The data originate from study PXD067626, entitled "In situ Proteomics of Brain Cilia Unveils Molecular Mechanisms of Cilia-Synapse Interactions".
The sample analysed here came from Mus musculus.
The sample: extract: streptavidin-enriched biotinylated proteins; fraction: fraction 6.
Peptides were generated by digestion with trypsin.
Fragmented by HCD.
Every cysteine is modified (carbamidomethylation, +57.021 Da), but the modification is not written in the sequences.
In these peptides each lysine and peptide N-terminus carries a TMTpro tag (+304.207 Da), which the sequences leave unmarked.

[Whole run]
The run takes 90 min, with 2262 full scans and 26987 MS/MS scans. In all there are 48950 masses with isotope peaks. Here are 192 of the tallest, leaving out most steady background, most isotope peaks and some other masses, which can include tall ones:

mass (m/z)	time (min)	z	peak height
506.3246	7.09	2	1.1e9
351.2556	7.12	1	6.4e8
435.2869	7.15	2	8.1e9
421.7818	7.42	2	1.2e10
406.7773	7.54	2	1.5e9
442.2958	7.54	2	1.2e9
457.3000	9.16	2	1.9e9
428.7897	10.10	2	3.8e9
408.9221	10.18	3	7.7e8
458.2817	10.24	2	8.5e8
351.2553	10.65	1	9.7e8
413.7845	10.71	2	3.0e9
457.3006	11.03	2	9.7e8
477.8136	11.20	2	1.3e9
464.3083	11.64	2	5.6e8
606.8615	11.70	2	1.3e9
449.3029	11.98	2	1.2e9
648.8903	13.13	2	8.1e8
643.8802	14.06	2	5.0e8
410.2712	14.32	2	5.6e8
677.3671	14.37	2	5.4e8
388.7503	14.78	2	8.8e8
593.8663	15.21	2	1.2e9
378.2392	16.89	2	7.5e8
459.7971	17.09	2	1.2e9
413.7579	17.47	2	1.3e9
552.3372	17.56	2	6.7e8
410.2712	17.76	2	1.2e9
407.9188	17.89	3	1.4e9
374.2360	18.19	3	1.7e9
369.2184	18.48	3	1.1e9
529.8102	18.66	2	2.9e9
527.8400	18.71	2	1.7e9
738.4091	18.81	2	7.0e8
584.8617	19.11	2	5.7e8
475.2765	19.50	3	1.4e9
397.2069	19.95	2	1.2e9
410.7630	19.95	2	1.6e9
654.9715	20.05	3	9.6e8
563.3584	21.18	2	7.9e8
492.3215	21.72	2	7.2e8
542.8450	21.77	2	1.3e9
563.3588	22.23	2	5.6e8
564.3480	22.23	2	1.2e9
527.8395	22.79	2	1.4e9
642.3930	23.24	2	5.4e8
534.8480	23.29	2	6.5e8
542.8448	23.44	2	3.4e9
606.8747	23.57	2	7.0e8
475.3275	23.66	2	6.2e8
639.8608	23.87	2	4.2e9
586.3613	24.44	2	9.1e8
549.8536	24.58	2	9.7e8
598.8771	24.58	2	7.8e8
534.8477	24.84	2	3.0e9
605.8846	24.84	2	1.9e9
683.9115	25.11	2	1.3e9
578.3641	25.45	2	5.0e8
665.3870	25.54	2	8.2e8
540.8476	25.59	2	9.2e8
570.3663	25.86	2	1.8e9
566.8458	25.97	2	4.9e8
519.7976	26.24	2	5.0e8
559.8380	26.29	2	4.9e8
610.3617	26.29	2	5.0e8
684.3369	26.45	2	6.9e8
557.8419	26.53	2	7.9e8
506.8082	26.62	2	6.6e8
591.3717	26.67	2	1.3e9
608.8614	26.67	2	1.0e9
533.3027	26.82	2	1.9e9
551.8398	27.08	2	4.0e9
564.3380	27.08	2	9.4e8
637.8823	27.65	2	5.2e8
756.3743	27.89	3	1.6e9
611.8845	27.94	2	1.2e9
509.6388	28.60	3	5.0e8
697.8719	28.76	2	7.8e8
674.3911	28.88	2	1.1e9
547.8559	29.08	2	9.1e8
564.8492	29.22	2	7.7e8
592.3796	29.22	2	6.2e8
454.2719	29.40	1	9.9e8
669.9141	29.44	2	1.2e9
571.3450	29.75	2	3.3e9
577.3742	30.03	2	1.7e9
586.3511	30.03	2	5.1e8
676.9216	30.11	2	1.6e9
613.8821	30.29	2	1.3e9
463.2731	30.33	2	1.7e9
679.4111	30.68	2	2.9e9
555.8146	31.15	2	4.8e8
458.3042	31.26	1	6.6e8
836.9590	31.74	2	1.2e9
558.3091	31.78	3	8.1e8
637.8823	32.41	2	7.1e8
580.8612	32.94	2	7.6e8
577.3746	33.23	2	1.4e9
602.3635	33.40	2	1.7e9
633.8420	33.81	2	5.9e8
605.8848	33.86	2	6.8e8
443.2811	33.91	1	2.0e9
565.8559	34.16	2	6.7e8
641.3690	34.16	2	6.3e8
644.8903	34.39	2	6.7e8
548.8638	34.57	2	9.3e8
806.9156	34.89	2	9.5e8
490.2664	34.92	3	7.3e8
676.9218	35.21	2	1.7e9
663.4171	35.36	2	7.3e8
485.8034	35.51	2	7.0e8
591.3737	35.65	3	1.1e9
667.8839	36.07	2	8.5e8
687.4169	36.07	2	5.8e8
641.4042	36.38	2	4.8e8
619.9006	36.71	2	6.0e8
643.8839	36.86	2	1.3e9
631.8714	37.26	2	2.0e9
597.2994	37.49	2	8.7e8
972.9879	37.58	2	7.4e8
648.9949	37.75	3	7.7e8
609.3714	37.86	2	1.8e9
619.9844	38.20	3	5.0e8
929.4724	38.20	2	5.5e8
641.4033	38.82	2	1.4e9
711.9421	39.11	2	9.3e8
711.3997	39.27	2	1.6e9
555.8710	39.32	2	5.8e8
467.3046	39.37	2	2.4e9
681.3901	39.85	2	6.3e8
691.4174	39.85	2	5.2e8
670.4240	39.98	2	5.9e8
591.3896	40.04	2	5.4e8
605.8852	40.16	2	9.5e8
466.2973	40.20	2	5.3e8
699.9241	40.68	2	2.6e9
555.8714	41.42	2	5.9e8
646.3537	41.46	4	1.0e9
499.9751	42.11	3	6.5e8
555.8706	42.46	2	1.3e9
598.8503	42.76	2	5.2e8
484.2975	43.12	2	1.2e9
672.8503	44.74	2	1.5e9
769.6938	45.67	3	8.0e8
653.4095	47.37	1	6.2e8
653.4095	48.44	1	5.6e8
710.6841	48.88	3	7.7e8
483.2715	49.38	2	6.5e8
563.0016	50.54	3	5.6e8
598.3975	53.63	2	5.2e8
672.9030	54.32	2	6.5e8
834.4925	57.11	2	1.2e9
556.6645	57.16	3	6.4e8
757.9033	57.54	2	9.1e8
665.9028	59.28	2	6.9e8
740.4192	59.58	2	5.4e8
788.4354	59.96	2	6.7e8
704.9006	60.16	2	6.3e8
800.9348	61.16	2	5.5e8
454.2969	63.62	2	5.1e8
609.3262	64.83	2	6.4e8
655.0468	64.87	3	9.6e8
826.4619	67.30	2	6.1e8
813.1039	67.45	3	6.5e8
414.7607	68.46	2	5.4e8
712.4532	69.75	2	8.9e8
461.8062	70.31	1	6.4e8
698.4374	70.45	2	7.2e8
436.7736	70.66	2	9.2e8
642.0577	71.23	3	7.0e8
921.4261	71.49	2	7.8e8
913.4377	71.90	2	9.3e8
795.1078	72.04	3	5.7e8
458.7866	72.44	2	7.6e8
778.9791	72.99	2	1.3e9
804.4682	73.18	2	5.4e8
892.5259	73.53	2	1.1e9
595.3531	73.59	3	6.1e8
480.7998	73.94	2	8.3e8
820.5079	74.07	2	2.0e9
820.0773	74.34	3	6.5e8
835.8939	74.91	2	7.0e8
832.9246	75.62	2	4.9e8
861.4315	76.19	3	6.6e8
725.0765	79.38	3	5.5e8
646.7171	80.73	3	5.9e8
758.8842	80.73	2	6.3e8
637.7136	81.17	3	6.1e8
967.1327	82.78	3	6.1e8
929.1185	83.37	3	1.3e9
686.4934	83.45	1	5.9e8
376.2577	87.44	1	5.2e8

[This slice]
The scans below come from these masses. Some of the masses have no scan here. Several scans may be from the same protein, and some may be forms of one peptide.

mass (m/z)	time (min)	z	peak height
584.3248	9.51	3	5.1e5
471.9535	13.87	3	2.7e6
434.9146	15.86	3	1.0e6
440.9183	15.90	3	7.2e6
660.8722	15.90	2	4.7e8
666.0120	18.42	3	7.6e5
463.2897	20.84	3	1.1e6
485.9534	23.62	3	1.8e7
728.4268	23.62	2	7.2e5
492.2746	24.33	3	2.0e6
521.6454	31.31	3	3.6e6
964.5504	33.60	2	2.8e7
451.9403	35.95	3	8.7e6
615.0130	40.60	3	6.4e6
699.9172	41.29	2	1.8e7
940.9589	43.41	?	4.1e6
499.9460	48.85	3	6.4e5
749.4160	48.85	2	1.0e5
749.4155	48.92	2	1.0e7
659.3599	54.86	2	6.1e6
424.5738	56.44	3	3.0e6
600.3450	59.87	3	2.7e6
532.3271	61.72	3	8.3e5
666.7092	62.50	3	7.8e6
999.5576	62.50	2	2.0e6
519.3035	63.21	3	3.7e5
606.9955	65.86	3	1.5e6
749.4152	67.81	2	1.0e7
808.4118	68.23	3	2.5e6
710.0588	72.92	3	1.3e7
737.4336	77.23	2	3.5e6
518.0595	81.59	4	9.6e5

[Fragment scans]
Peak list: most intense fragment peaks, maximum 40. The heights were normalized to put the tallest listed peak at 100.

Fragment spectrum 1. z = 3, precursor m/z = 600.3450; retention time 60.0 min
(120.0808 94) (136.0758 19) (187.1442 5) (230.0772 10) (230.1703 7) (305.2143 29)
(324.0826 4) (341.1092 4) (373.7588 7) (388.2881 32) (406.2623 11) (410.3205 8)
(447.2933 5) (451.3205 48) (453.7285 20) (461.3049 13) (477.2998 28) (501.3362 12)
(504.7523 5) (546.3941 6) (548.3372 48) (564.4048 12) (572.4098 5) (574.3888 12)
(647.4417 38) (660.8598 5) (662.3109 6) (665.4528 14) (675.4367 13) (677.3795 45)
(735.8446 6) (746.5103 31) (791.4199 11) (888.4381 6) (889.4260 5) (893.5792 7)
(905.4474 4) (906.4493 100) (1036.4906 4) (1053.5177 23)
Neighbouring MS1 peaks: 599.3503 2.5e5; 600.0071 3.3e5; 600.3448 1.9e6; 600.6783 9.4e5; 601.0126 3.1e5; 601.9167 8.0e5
First choice: TAAENDFVT[-18.0106]LK (fairly high, 90%)
Peaks accounted for: [(906.4493, "b6"), (120.0808, "Imm-F"), (548.3372, "b3"), (451.3205, "y1"), (677.3795, "b4"), (647.4417, "y3"), (746.5103, "y4"), (305.2143, "tag ion"), (477.2998, "b2"), (1053.5177, "b7"), (564.4048, "y2"), (791.4199, "b5"), (406.2623, "b1"), (230.0772, "int ND"), (893.5792, "y5"), (373.7588, "y4^2+"), (546.3941, "y2-H2O"), (888.4381, "b6-H2O"), (447.2933, "y5^2+"), (889.4260, "b6-NH3"), (1036.4906, "b7-NH3")]

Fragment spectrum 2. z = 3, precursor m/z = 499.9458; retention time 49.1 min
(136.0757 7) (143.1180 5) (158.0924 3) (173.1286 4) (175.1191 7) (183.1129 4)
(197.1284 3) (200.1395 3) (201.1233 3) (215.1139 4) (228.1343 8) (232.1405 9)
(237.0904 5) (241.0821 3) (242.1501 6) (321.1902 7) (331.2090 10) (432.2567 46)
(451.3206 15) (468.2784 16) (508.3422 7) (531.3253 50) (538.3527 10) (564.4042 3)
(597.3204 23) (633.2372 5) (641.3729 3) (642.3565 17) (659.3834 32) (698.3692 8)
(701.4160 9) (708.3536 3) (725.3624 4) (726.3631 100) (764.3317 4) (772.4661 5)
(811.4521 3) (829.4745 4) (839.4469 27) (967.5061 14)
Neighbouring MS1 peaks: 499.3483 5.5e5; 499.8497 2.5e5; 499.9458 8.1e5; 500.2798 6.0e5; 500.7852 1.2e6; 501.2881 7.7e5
First choice: YEELQVTVGR (high, 99%)
Peaks accounted for: [(726.3631, "b3"), (531.3253, "y5"), (432.2567, "y4"), (659.3834, "y6"), (839.4469, "b4"), (597.3204, "b2"), (642.3565, "y6-NH3"), (468.2784, "b1"), (967.5061, "b5"), (331.2090, "y3"), (232.1405, "y2"), (228.1343, "int QV"), (698.3692, "a3"), (321.1902, "y6-H2O^2+"), (175.1191, "y1"), (136.0757, "Imm-Y"), (242.1501, "int LQ"), (772.4661, "y7"), (173.1286, "int VT-CO"), (183.1129, "int VT-H2O"), (215.1139, "y2-NH3"), (811.4521, "a4"), (708.3536, "b3-H2O"), (641.3729, "y6-H2O"), (201.1233, "int VT"), (200.1395, "int QV-CO"), (158.0924, "y1-NH3")]

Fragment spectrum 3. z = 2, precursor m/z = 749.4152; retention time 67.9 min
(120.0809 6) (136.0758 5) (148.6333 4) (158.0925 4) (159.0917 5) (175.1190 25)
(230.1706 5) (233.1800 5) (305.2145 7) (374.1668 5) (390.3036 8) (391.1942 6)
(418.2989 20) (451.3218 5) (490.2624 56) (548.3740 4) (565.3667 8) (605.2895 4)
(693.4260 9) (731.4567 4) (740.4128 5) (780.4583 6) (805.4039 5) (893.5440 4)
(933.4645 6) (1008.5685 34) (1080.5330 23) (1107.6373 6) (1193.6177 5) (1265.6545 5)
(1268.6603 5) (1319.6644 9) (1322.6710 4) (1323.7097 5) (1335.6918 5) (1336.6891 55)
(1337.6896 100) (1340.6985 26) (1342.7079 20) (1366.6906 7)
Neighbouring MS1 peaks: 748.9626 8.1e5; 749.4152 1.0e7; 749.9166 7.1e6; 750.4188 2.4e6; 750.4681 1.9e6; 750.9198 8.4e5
First choice: LFQSLDVSER (high, 99%)
Peaks accounted for: [(490.2624, "y4"), (1008.5685, "b6"), (175.1190, "y1"), (1080.5330, "y9"), (418.2989, "b1"), (693.4260, "b3"), (390.3036, "a1"), (565.3667, "b2"), (305.2145, "tag ion"), (1107.6373, "b7"), (780.4583, "b4"), (120.0809, "Imm-F"), (933.4645, "y8"), (391.1942, "y3"), (740.4128, "p-H2O^2+"), (805.4039, "y7"), (1323.7097, "b9"), (374.1668, "y3-NH3"), (158.0925, "y1-NH3"), (605.2895, "y5"), (893.5440, "b5")]

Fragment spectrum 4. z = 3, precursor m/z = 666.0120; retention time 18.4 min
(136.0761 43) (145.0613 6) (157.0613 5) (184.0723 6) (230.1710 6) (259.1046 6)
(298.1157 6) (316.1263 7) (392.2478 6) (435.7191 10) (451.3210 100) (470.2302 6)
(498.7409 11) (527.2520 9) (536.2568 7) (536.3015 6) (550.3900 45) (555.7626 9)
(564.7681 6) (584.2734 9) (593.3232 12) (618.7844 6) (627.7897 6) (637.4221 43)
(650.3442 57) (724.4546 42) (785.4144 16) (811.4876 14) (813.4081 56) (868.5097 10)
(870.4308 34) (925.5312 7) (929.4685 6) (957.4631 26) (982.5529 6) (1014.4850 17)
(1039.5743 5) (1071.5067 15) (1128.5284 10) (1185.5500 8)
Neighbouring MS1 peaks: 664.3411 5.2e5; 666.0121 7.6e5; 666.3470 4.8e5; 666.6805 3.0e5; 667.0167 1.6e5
First choice: SSGGGYGSGGGGSSSVK (high, 99%)
Peaks accounted for: [(451.3210, "y1"), (650.3442, "b5"), (813.4081, "b6"), (550.3900, "y2"), (637.4221, "y3"), (136.0761, "Imm-Y"), (724.4546, "y4"), (870.4308, "b7"), (957.4631, "b8"), (1014.4850, "b9"), (785.4144, "a6"), (1071.5067, "b10"), (811.4876, "y5"), (593.3232, "b4"), (868.5097, "y6"), (1128.5284, "b11"), (1185.5500, "b12"), (925.5312, "y7"), (392.2478, "b1"), (145.0613, "int SG"), (259.1046, "int SGGG"), (982.5529, "y8"), (929.4685, "a8"), (536.3015, "b3"), (1039.5743, "y9")]

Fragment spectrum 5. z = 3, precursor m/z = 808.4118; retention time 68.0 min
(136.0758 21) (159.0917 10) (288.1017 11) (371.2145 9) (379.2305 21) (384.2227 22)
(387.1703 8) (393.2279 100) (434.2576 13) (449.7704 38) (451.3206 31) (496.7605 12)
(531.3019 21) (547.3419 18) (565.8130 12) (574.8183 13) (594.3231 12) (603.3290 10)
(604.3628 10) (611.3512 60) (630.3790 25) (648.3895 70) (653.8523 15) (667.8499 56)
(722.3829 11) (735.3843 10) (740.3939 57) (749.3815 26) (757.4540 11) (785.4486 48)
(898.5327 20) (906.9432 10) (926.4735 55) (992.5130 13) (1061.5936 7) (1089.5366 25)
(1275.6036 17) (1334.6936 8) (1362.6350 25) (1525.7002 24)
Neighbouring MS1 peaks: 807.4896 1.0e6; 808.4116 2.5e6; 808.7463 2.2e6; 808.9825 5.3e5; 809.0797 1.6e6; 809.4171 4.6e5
First choice: ELTHIYSGEYWECK (high, 99%)
Peaks accounted for: [(393.2279, "b4^2+"), (648.3895, "b3"), (611.3512, "y2"), (740.3939, "y3"), (667.8499, "b9^2+"), (926.4735, "y4"), (785.4486, "b4"), (449.7704, "b5^2+"), (451.3206, "y1"), (749.3815, "b10^2+"), (1362.6350, "y8"), (1089.5366, "y5"), (630.3790, "b3-H2O"), (1525.7002, "y9"), (384.2227, "b4-H2O^2+"), (136.0758, "Imm-Y"), (531.3019, "b6^2+"), (898.5327, "b5"), (547.3419, "b2"), (1275.6036, "y7"), (574.8183, "b7^2+"), (434.2576, "b1"), (594.3231, "y2-NH3"), (565.8130, "b7-H2O^2+"), (722.3829, "y3-H2O"), (757.4540, "a4"), (159.0917, "Imm-W"), (906.9432, "b12^2+"), (603.3290, "b8^2+"), (1334.6936, "b9"), (1061.5936, "b6")]

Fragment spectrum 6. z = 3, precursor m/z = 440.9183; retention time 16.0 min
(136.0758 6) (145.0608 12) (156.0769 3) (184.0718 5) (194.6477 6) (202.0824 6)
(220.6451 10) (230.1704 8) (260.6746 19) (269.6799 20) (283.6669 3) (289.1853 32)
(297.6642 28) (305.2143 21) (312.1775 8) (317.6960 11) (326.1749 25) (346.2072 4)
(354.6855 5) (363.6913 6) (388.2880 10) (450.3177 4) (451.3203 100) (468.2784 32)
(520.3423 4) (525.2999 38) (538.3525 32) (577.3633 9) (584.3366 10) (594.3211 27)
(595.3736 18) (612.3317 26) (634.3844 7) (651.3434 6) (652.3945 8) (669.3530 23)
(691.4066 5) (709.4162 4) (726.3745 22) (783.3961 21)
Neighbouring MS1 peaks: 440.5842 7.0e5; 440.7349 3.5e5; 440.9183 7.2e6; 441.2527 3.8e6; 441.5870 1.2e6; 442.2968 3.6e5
First choice: YGSGGGSK (high, 99%)
Peaks accounted for: [(451.3203, "y1"), (525.2999, "b2"), (468.2784, "b1"), (538.3525, "y2"), (289.1853, "y3-H2O^2+"), (594.3211, "b3-H2O"), (612.3317, "b3"), (669.3530, "b4"), (726.3745, "b5"), (783.3961, "b6"), (305.2143, "tag ion"), (269.6799, "y2^2+"), (260.6746, "y2-H2O^2+"), (595.3736, "y3"), (145.0608, "int GS"), (317.6960, "y4-H2O^2+"), (584.3366, "a3"), (577.3633, "y3-H2O"), (652.3945, "y4"), (634.3844, "y4-H2O"), (651.3434, "b4-H2O"), (136.0758, "Imm-Y"), (202.0824, "int GSG"), (184.0718, "int GSG-H2O"), (691.4066, "y5-H2O"), (346.2072, "y5-H2O^2+"), (709.4162, "y5"), (520.3423, "y2-H2O")]

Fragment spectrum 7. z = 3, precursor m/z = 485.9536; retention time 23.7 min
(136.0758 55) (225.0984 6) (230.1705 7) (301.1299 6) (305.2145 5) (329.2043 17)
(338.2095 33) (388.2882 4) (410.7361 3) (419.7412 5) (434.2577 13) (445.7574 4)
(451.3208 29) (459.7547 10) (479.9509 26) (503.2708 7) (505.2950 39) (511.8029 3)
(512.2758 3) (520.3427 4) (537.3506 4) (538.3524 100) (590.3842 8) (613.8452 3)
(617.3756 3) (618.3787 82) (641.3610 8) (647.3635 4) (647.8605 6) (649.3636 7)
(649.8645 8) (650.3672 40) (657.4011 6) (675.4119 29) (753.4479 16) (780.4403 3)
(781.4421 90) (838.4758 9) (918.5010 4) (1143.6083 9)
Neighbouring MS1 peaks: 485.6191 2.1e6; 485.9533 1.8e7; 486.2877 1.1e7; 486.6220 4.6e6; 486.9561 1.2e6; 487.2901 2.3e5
First choice: EALYHSK (high, 99%)
Peaks accounted for: [(538.3524, "y2"), (781.4421, "b4"), (618.3787, "b3"), (136.0758, "Imm-Y"), (505.2950, "b2"), (338.2095, "y3^2+"), (675.4119, "y3"), (451.3208, "y1"), (479.9509, "p-H2O^3+"), (329.2043, "y3-H2O^2+"), (753.4479, "a4"), (434.2577, "b1"), (459.7547, "b5^2+"), (838.4758, "y4"), (590.3842, "a3"), (503.2708, "b6^2+"), (301.1299, "int YH"), (225.0984, "int HS"), (657.4011, "y3-H2O"), (419.7412, "y4^2+"), (305.2145, "tag ion"), (520.3427, "y2-H2O"), (918.5010, "b5"), (511.8029, "y6^2+"), (410.7361, "y4-H2O^2+")]

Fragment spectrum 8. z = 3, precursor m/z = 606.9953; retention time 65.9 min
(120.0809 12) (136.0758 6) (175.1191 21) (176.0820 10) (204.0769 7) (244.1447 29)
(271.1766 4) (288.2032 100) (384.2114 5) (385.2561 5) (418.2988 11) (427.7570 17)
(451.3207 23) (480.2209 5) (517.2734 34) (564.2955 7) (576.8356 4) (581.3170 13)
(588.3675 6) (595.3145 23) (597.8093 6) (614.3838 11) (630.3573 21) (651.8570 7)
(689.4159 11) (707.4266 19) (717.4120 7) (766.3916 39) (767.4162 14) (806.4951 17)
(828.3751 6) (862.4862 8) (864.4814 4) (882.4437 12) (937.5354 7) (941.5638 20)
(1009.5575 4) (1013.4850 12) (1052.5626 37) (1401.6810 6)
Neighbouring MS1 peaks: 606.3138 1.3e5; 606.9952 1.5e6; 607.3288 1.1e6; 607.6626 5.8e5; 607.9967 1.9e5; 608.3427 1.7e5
First choice: ITSTVMDHIGGDIR (high, 99%)
Peaks accounted for: [(288.2032, "y2"), (766.3916, "b12^2+"), (1052.5626, "b7"), (517.2734, "y5"), (595.3145, "b8^2+"), (175.1191, "y1"), (630.3573, "y6"), (707.4266, "b4"), (806.4951, "b5"), (767.4162, "y7"), (1013.4850, "y9"), (882.4437, "y8"), (418.2988, "b1"), (689.4159, "b4-H2O"), (937.5354, "b6"), (651.8570, "b9^2+"), (588.3675, "b3-H2O"), (1401.6810, "y13"), (384.2114, "y7^2+"), (271.1766, "y2-NH3")]

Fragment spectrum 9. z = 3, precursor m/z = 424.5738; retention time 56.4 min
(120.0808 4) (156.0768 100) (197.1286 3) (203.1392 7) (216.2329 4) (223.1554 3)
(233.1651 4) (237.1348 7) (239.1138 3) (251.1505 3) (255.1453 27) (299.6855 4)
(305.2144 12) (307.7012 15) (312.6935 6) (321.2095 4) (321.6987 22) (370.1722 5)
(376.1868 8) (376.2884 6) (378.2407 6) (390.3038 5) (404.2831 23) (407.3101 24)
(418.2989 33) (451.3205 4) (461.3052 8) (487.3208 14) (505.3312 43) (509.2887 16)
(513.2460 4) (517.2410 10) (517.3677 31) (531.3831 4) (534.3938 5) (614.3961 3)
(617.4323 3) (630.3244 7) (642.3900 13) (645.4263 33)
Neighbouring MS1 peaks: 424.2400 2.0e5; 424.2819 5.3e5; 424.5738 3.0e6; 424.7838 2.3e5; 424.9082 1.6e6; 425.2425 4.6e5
First choice: VTHLFDVH (high, 99%)
Peaks accounted for: [(156.0768, "y1"), (505.3312, "b2"), (255.1453, "y2"), (404.2831, "b1"), (321.6987, "b3^2+"), (509.2887, "b6^2+"), (487.3208, "b2-H2O"), (642.3900, "b3"), (305.2144, "tag ion"), (517.2410, "y4"), (376.1868, "int LFD"), (630.3244, "y5"), (237.1348, "y2-H2O"), (312.6935, "b3-H2O^2+"), (376.2884, "a1"), (378.2407, "b4^2+"), (370.1722, "y3"), (513.2460, "int HLFD"), (120.0808, "Imm-F"), (223.1554, "int HL-CO"), (239.1138, "int TH"), (251.1505, "int HL"), (614.3961, "a3")]

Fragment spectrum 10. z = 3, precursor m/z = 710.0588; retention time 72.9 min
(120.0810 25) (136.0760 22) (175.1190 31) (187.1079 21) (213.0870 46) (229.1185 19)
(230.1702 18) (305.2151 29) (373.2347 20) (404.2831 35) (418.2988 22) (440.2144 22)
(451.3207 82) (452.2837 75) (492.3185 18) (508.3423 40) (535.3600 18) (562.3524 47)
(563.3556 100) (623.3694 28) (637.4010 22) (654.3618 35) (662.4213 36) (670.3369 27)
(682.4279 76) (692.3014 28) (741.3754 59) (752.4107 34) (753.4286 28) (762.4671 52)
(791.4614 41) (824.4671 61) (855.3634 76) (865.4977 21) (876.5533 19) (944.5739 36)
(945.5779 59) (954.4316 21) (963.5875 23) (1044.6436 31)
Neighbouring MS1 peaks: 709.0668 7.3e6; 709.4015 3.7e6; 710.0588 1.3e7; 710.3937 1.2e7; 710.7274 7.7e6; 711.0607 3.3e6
First choice: FAMVAPDVQIEDGK (high, 99%)
Peaks accounted for: [(451.3207, "y1"), (452.2837, "b1"), (824.4671, "b5"), (508.3423, "y2"), (654.3618, "b3"), (752.4107, "y4"), (305.2151, "tag ion"), (623.3694, "y3"), (753.4286, "b4"), (120.0810, "Imm-F"), (440.2144, "int PDVQ"), (865.4977, "y5")]

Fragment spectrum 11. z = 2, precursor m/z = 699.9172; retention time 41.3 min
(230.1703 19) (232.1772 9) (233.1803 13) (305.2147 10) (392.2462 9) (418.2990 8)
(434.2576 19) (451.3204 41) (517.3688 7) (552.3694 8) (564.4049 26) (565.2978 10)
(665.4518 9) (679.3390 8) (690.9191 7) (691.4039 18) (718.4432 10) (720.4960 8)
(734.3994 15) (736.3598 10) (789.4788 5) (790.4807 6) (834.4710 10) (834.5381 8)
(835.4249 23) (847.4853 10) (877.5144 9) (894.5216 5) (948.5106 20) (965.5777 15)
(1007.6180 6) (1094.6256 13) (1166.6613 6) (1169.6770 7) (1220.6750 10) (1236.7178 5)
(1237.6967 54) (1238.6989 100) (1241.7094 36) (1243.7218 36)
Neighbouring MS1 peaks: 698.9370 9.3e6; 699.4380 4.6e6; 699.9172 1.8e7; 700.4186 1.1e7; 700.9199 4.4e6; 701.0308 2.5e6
First choice: EMNGVLK (high, 99%)
Peaks accounted for: [(451.3204, "y1"), (564.4049, "y2"), (835.4249, "b5"), (948.5106, "b6"), (434.2576, "b1"), (691.4039, "p-NH3^2+"), (965.5777, "y6"), (736.3598, "b4"), (305.2147, "tag ion"), (565.2978, "b2"), (679.3390, "b3"), (834.5381, "y5"), (720.4960, "y4"), (690.9191, "p-H2O^2+")]

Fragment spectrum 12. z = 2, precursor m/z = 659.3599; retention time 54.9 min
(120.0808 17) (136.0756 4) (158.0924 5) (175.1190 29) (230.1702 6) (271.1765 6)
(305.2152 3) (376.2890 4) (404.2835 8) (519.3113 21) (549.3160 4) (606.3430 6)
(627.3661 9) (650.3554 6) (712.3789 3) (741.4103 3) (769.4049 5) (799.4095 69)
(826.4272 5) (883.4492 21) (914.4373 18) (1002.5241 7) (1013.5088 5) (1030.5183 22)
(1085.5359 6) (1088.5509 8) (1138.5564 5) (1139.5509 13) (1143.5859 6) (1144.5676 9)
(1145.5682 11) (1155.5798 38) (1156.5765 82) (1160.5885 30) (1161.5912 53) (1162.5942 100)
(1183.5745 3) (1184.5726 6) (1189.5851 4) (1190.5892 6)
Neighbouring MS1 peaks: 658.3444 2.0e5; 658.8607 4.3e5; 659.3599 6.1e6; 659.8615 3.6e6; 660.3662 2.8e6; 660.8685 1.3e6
First choice: VDSYGGFLR (high, 99%)
Peaks accounted for: [(799.4095, "y7"), (175.1190, "y1"), (1030.5183, "b7"), (883.4492, "b6"), (519.3113, "b2"), (914.4373, "y8"), (120.0808, "Imm-F"), (404.2835, "b1"), (1002.5241, "a7"), (606.3430, "b3"), (271.1765, "y2-NH3"), (650.3554, "p-H2O^2+"), (826.4272, "b5"), (769.4049, "b4"), (158.0924, "y1-NH3"), (376.2890, "a1"), (549.3160, "y5"), (136.0756, "Imm-Y"), (712.3789, "y6"), (305.2152, "tag ion"), (741.4103, "a4")]

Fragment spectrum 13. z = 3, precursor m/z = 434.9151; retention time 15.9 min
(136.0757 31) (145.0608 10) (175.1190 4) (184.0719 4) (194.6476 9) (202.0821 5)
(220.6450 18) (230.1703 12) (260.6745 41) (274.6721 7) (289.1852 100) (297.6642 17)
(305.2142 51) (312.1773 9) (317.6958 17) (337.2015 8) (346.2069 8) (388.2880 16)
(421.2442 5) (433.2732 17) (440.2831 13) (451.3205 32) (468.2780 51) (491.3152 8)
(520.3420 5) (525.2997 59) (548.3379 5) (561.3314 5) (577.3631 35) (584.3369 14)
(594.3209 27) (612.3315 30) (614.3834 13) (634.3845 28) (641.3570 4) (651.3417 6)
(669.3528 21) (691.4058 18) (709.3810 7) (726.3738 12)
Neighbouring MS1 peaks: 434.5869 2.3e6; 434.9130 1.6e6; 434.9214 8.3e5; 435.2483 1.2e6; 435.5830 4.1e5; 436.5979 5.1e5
Compared with scan 6, this peptide measures about 18.01 Da lighter. Recurring here: that scan's b1, b2, b3, b4, b5 and y1. Moved by the same mass, divided by the ion's charge: that scan's y2 to 520.3420, y2^2+ to 260.6745, y3 to 577.3631, y4 to 634.3845, y5 to 691.4058.
First choice: YGSGGGS[-18.0106]K (fairly high, 90%)
Peaks accounted for: [(289.1852, "y3^2+"), (525.2997, "b2"), (305.2142, "tag ion"), (468.2780, "b1"), (260.6745, "y2^2+"), (577.3631, "y3"), (451.3205, "y1"), (136.0757, "Imm-Y"), (612.3315, "b3"), (634.3845, "y4"), (594.3209, "b3-H2O"), (669.3528, "b4"), (691.4058, "y5"), (317.6958, "y4^2+"), (584.3369, "a3"), (440.2831, "a1"), (726.3738, "b5"), (145.0608, "int GS"), (337.2015, "y5-H2O^2+"), (346.2069, "y5^2+"), (651.3417, "b4-H2O"), (202.0821, "int GSG"), (520.3420, "y2"), (184.0719, "int GGS[-18.0106]"), (641.3570, "a4")]

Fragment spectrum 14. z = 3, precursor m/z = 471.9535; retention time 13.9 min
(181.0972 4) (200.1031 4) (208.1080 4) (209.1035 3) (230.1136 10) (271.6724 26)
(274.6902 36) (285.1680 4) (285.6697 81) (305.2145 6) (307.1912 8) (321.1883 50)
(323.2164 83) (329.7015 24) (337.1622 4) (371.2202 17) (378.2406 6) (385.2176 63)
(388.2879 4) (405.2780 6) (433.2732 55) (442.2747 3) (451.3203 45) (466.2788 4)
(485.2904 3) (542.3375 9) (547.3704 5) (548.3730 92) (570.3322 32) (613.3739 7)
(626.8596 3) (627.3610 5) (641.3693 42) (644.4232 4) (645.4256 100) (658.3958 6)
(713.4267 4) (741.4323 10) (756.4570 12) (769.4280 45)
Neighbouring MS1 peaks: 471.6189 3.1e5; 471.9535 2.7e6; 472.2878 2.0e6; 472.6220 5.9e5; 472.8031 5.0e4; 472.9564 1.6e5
First choice: QHAQPPK (high, 98%)
Peaks accounted for: [(645.4256, "y3"), (548.3730, "y2"), (323.2164, "y3^2+"), (285.6697, "b2^2+"), (385.2176, "b4^2+"), (433.2732, "b1"), (321.1883, "b3^2+"), (769.4280, "b4"), (451.3203, "y1"), (641.3693, "b3"), (274.6902, "y2^2+"), (570.3322, "b2"), (756.4570, "y4-NH3"), (741.4323, "a4"), (542.3375, "a2"), (613.3739, "a3"), (305.2145, "tag ion"), (405.2780, "a1"), (466.2788, "p-NH3^3+"), (200.1031, "int AQ"), (337.1622, "int HAQ"), (209.1035, "int HA")]

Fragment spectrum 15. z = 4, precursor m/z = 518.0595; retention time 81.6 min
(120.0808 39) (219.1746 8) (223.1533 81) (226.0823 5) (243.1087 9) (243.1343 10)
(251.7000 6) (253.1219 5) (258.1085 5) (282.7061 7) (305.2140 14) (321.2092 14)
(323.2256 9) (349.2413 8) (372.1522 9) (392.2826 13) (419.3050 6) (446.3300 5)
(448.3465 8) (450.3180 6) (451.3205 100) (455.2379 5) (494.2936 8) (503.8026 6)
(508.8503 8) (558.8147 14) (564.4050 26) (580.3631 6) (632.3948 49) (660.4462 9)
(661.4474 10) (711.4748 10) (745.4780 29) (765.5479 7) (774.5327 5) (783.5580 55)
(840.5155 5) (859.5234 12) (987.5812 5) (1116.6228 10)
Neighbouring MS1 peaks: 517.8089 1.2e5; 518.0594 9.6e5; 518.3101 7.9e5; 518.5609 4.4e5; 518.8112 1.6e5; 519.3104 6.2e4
First choice: VDLLNQEIEFLK (high, 99%)
Peaks accounted for: [(451.3205, "y1"), (632.3948, "b3"), (120.0808, "Imm-F"), (745.4780, "b4"), (564.4050, "y2"), (305.2140, "tag ion"), (859.5234, "b5"), (1116.6228, "b7"), (711.4748, "y3"), (243.1343, "int EI"), (243.1087, "int NQ"), (372.1522, "int NQE"), (282.7061, "y2^2+"), (840.5155, "y4"), (987.5812, "b6"), (258.1085, "int QE")]

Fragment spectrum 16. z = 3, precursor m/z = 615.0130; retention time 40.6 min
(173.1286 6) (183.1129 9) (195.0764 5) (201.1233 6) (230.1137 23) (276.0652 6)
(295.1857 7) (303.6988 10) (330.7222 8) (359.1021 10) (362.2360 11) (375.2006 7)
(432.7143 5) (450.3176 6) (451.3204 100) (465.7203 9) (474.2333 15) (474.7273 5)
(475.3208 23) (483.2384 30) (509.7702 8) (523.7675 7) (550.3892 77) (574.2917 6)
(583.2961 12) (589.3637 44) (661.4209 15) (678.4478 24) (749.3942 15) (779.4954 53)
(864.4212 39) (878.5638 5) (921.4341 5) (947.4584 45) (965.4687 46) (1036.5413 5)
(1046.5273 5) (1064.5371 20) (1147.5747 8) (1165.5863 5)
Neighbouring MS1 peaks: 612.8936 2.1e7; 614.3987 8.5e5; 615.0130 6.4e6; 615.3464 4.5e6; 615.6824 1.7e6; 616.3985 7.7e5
First choice: GLNCDTVTQVK (high, 99%)
Peaks accounted for: [(451.3204, "y1"), (550.3892, "y2"), (779.4954, "y4"), (965.4687, "b6"), (947.4584, "b6-H2O"), (589.3637, "b3"), (864.4212, "b5"), (678.4478, "y3"), (475.3208, "b2"), (230.1137, "int TQ"), (1064.5371, "b7"), (749.3942, "b4"), (661.4209, "y3-NH3"), (362.2360, "b1"), (183.1129, "int TV-H2O"), (1147.5747, "b8-H2O"), (173.1286, "int TV-CO"), (276.0652, "int CD"), (201.1233, "int TV"), (1165.5863, "b8"), (878.5638, "y5"), (1036.5413, "a7"), (1046.5273, "b7-H2O")]

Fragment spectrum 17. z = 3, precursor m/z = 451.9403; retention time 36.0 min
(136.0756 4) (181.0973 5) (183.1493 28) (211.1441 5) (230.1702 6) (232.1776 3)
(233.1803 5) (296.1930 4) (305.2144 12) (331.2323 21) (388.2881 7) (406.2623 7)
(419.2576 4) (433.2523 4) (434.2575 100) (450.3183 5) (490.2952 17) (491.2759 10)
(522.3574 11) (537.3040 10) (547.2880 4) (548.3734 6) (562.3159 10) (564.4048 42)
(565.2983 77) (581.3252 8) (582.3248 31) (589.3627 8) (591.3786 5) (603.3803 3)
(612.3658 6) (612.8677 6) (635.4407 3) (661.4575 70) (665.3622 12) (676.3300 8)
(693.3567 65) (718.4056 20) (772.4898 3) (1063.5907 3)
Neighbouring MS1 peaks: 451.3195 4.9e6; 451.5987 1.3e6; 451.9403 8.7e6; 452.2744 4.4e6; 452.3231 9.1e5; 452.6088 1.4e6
First choice: EGAMPIK (fairly high, 95%)
Peaks accounted for: [(434.2575, "b1"), (661.4575, "y3"), (693.3567, "b4"), (564.4048, "y2"), (183.1493, "int PI-CO"), (331.2323, "y3^2+"), (305.2144, "tag ion"), (665.3622, "a4"), (562.3159, "b3"), (491.2759, "b2"), (406.2623, "a1"), (211.1441, "int PI")]

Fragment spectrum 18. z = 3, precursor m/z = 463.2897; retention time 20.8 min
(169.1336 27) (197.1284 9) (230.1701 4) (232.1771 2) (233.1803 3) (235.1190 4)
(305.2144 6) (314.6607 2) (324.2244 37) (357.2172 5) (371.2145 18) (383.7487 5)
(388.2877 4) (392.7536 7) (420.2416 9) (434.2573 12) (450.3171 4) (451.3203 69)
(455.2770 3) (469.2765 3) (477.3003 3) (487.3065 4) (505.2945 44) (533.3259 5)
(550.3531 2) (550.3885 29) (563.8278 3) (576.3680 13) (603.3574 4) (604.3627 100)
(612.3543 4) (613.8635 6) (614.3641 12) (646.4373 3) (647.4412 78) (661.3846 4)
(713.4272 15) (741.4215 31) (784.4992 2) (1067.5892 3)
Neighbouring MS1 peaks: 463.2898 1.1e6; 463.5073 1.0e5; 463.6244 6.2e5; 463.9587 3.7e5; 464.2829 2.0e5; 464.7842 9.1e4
First choice: EAVHPVK (high, 99%)
Peaks accounted for: [(604.3627, "b3"), (647.4412, "y3"), (451.3203, "y1"), (505.2945, "b2"), (324.2244, "y3^2+"), (741.4215, "b4"), (550.3885, "y2"), (169.1336, "int PV-CO"), (371.2145, "b4^2+"), (713.4272, "a4"), (576.3680, "a3"), (434.2573, "b1"), (197.1284, "int PV"), (392.7536, "y4^2+"), (305.2144, "tag ion"), (235.1190, "int HP"), (477.3003, "a2"), (469.2765, "b6^2+"), (784.4992, "y4")]

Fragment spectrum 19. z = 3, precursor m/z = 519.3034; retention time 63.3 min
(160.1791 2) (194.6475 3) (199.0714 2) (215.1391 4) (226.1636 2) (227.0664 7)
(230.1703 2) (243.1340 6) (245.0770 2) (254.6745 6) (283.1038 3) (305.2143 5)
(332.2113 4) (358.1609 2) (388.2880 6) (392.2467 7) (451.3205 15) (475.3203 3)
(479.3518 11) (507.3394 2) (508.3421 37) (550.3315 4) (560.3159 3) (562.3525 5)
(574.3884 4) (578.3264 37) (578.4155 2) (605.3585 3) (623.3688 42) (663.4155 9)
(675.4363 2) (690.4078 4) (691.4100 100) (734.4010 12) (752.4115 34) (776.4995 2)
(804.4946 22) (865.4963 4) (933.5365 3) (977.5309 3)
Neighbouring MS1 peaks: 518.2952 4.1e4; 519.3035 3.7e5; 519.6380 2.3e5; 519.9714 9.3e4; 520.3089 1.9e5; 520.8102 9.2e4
First choice: SWLIEDGK (high, 99%)
Peaks accounted for: [(691.4100, "b3"), (623.3688, "y3"), (578.3264, "b2"), (508.3421, "y2"), (752.4115, "y4"), (804.4946, "b4"), (451.3205, "y1"), (734.4010, "y4-H2O"), (663.4155, "a3"), (392.2467, "b1"), (227.0664, "int ED-H2O"), (254.6745, "y2^2+"), (243.1340, "int IE"), (305.2143, "tag ion"), (215.1391, "int IE-CO"), (865.4963, "y5"), (550.3315, "a2"), (605.3585, "y3-H2O"), (560.3159, "b2-H2O"), (933.5365, "b5"), (358.1609, "int IED"), (226.1636, "y1^2+"), (776.4995, "a4"), (245.0770, "int ED")]

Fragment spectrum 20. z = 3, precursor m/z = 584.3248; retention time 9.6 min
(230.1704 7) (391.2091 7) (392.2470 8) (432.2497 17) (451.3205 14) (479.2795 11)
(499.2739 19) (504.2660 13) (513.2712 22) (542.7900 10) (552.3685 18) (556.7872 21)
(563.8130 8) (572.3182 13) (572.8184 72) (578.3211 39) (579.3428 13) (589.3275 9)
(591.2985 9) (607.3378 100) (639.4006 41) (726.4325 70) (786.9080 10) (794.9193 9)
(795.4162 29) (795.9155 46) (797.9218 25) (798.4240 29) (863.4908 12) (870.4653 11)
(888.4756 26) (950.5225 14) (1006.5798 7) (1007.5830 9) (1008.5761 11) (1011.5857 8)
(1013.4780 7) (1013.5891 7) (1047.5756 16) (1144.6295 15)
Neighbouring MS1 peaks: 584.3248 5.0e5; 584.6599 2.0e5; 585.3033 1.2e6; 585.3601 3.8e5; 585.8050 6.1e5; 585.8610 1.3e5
First choice: SSQPPSHSSTK (high, 99%)
Peaks accounted for: [(607.3378, "b3"), (572.8184, "y8^2+"), (726.4325, "y4"), (639.4006, "y3"), (578.3211, "p-H2O^3+"), (888.4756, "b6"), (513.2712, "b7^2+"), (556.7872, "b8^2+"), (552.3685, "y2"), (432.2497, "y5^2+"), (1047.5756, "y7"), (1144.6295, "y8"), (451.3205, "y1"), (950.5225, "y6"), (504.2660, "b7-H2O^2+"), (579.3428, "a3"), (863.4908, "y5"), (870.4653, "b6-H2O"), (479.2795, "b2"), (591.2985, "b9-H2O^2+"), (589.3275, "b3-H2O"), (563.8130, "y8-H2O^2+"), (392.2470, "b1")]

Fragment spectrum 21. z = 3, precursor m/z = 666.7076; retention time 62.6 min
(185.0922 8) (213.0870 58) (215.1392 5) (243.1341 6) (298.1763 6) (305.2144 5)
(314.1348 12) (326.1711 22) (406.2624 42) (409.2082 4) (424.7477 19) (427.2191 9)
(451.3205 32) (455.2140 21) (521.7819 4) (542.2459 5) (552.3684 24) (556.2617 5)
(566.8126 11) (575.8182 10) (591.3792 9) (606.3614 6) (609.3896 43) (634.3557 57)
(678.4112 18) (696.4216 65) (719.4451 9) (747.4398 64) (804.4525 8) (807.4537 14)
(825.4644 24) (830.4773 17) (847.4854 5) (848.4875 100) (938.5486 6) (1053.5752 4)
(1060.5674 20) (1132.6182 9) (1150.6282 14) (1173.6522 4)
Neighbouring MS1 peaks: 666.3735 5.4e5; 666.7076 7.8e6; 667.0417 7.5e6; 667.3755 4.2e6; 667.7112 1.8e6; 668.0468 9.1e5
First choice: TPMITPDLESGTK (high, 99%)
Peaks accounted for: [(848.4875, "b5"), (696.4216, "y4"), (747.4398, "b4"), (213.0870, "int PD"), (634.3557, "b3"), (609.3896, "y3"), (406.2624, "b1"), (451.3205, "y1"), (552.3684, "y2"), (825.4644, "y5"), (326.1711, "int PDL"), (455.2140, "int PDLE"), (1060.5674, "b7"), (678.4112, "y4-H2O"), (830.4773, "b5-H2O"), (807.4537, "y5-H2O"), (1150.6282, "y8"), (314.1348, "int TPD"), (566.8126, "y8-H2O^2+"), (575.8182, "y8^2+"), (427.2191, "int ITPD"), (719.4451, "a4"), (591.3792, "y3-H2O"), (1132.6182, "y8-H2O"), (185.0922, "int PD-CO"), (606.3614, "a3"), (938.5486, "y6"), (243.1341, "int LE"), (215.1392, "int IT"), (305.2144, "tag ion"), (542.2459, "int PDLES"), (1173.6522, "b8"), (1053.5752, "y7")]

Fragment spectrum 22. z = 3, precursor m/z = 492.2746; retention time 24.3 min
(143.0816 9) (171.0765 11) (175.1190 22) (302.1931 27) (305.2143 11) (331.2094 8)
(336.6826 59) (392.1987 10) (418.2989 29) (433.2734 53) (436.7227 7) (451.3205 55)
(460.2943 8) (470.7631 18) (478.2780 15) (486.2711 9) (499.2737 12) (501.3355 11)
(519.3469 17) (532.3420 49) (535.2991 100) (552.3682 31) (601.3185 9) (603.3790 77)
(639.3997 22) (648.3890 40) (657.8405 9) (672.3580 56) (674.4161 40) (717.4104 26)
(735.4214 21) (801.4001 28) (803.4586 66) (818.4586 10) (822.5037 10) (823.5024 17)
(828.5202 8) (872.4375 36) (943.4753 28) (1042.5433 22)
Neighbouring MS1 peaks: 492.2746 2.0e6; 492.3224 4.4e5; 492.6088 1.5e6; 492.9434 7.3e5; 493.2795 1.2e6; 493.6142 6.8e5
First choice: QVAAEHGFGVR (high, 99%)
Peaks accounted for: [(535.2991, "y5"), (603.3790, "b3"), (803.4586, "b5"), (336.6826, "y6^2+"), (672.3580, "y6"), (433.2734, "b1"), (532.3420, "b2"), (674.4161, "b4"), (872.4375, "y8"), (943.4753, "y9"), (801.4001, "y7"), (175.1190, "y1"), (1042.5433, "y10"), (470.7631, "b6^2+"), (478.2780, "y4"), (499.2737, "b7^2+"), (305.2143, "tag ion"), (392.1987, "y7-H2O^2+"), (486.2711, "p-H2O^3+"), (143.0816, "int AA"), (601.3185, "b9^2+"), (331.2094, "y3"), (436.7227, "y8^2+")]

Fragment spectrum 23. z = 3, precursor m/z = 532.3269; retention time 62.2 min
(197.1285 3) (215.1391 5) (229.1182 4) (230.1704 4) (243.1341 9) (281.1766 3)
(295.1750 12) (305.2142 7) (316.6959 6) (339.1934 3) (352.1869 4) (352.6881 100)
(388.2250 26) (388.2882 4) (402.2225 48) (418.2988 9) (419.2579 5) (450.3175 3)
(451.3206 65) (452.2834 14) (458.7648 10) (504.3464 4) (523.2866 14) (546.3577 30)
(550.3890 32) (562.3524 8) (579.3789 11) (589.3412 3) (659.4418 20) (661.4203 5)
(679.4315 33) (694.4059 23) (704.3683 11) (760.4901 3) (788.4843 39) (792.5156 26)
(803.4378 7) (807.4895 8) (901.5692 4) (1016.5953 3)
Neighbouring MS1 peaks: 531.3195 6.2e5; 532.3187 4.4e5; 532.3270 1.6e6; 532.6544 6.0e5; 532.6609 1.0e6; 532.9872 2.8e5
First choice: LQLEIDQK (high, 99%)
Peaks accounted for: [(451.3206, "y1"), (788.4843, "b4"), (546.3577, "b2"), (694.4059, "y3"), (659.4418, "b3"), (579.3789, "y2"), (418.2988, "b1"), (807.4895, "y4"), (562.3524, "y2-NH3"), (305.2142, "tag ion"), (901.5692, "b5"), (589.3412, "y7^2+"), (760.4901, "a4"), (1016.5953, "b6"), (339.1934, "y3-NH3^2+")]

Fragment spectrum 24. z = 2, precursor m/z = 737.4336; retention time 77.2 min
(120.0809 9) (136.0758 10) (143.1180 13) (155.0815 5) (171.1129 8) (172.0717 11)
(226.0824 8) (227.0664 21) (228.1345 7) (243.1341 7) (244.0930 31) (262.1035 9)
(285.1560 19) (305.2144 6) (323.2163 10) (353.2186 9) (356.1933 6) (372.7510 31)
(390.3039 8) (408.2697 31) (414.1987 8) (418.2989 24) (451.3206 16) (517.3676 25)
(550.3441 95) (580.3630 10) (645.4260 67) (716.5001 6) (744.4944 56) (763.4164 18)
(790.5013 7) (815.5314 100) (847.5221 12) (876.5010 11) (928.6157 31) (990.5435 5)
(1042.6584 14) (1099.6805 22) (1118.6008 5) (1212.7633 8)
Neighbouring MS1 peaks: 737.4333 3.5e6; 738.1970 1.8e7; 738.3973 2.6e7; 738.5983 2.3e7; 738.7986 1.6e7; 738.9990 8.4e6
First choice: IVQVALNGLEN (high, 99%)
Peaks accounted for: [(815.5314, "b5"), (645.4260, "b3"), (744.4944, "b4"), (244.0930, "y2-H2O"), (928.6157, "b6"), (517.3676, "b2"), (418.2989, "b1"), (1099.6805, "b8"), (285.1560, "int LNG"), (1042.6584, "b7"), (143.1180, "int VA-CO"), (172.0717, "int NG"), (262.1035, "y2"), (390.3039, "a1"), (1212.7633, "b9"), (171.1129, "int VA"), (414.1987, "y4-H2O"), (228.1345, "int VQ"), (243.1341, "int LE"), (356.1933, "int ALNG"), (716.5001, "a4"), (305.2144, "tag ion")]

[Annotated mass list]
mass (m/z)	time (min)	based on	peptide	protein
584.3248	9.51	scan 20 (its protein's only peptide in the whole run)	SSQPPSHSSTK	Agfg2 (rests on one peptide)
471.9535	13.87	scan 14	QHAQPPK	Tbck
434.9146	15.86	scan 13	YGSGGGS[-18.0106]K	KRT2 of Homo sapiens (or a close relative), a contaminant
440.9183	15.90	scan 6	YGSGGGSK	KRT2 of Homo sapiens (or a close relative), a contaminant
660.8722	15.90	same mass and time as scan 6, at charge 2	YGSGGGSK	KRT2 of Homo sapiens (or a close relative), a contaminant
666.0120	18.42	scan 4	SSGGGYGSGGGGSSSVK	KRT2 of Homo sapiens (or a close relative), a contaminant
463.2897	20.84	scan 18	EAVHPVK	Mlycd
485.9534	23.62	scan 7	EALYHSK	KRT2 of Homo sapiens (or a close relative), a contaminant
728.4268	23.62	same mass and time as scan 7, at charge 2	EALYHSK	KRT2 of Homo sapiens (or a close relative), a contaminant
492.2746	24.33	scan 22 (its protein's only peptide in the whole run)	QVAAEHGFGVR	Pcsk2 (rests on one peptide)
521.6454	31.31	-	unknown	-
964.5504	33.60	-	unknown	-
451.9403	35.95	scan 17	EGAMPIK	Hspg2
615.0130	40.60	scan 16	GLNCDTVTQVK	Plxna1
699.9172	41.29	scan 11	EMNGVLK	Mlycd
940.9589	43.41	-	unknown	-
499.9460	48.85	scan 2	YEELQVTVGR	KRT2 of Homo sapiens (or a close relative), a contaminant
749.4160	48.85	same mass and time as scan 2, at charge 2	YEELQVTVGR	KRT2 of Homo sapiens (or a close relative), a contaminant
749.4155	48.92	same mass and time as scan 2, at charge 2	YEELQVTVGR	KRT2 of Homo sapiens (or a close relative), a contaminant
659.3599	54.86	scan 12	VDSYGGFLR	Hspg2
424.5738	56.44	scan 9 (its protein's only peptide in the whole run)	VTHLFDVH	Usp30 (rests on one peptide)
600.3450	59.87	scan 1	TAAENDFVT[-18.0106]LK	KRT2 of Homo sapiens (or a close relative), a contaminant
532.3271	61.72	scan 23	LQLEIDQK	Nudc
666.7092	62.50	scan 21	TPMITPDLESGTK	Plxna1
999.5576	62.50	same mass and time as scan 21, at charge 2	TPMITPDLESGTK	Plxna1
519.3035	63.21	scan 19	SWLIEDGK	Nudc
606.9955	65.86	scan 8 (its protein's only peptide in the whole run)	ITSTVMDHIGGDIR	Crppa (rests on one peptide)
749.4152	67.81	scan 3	LFQSLDVSER	Tbck
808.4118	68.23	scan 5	ELTHIYSGEYWECK	Osbp
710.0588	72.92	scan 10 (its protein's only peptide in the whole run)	FAMVAPDVQIEDGK	Uba2 (rests on one peptide)
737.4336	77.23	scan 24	IVQVALNGLEN	Kpna1 (or a close relative)
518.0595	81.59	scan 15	VDLLNQEIEFLK	KRT2 of Homo sapiens (or a close relative), a contaminant

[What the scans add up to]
- Scans 1, 2, 4, 6, 7, 13 and 15: 6 peptides of Keratin, type II cytoskeletal 2 epidermal (KRT2, P35908, Homo sapiens), a common contaminant. These scans cover residues 276-286, 303-314, 368-384, 573-580 and 607-623 of its 639 residues.
- Scans 3 and 14: 2 peptides of TBC domain-containing protein kinase-like protein (Tbck, Q8BM85). These scans cover residues 203-212 and 712-718 of its 893 residues.
- Scans 11 and 18: 2 peptides of Malonyl-CoA decarboxylase, mitochondrial (Mlycd, Q99J39). These scans cover residues 176-182 and 215-221 of its 492 residues.
- Scans 12 and 17: 2 peptides of Basement membrane-specific heparan sulfate proteoglycan core protein (Hspg2, Q05793). These scans cover residues 607-615 and 2369-2375 of its 3707 residues.
- Scans 16 and 21: 2 peptides of Plexin-A1 (Plxna1, P70206). These scans cover residues 1520-1530 and 1638-1650 of its 1894 residues.
- Scans 19 and 23: 2 peptides of Nuclear migration protein nudC (Nudc, O35685). These scans cover residues 115-122 and 233-240 of its 332 residues.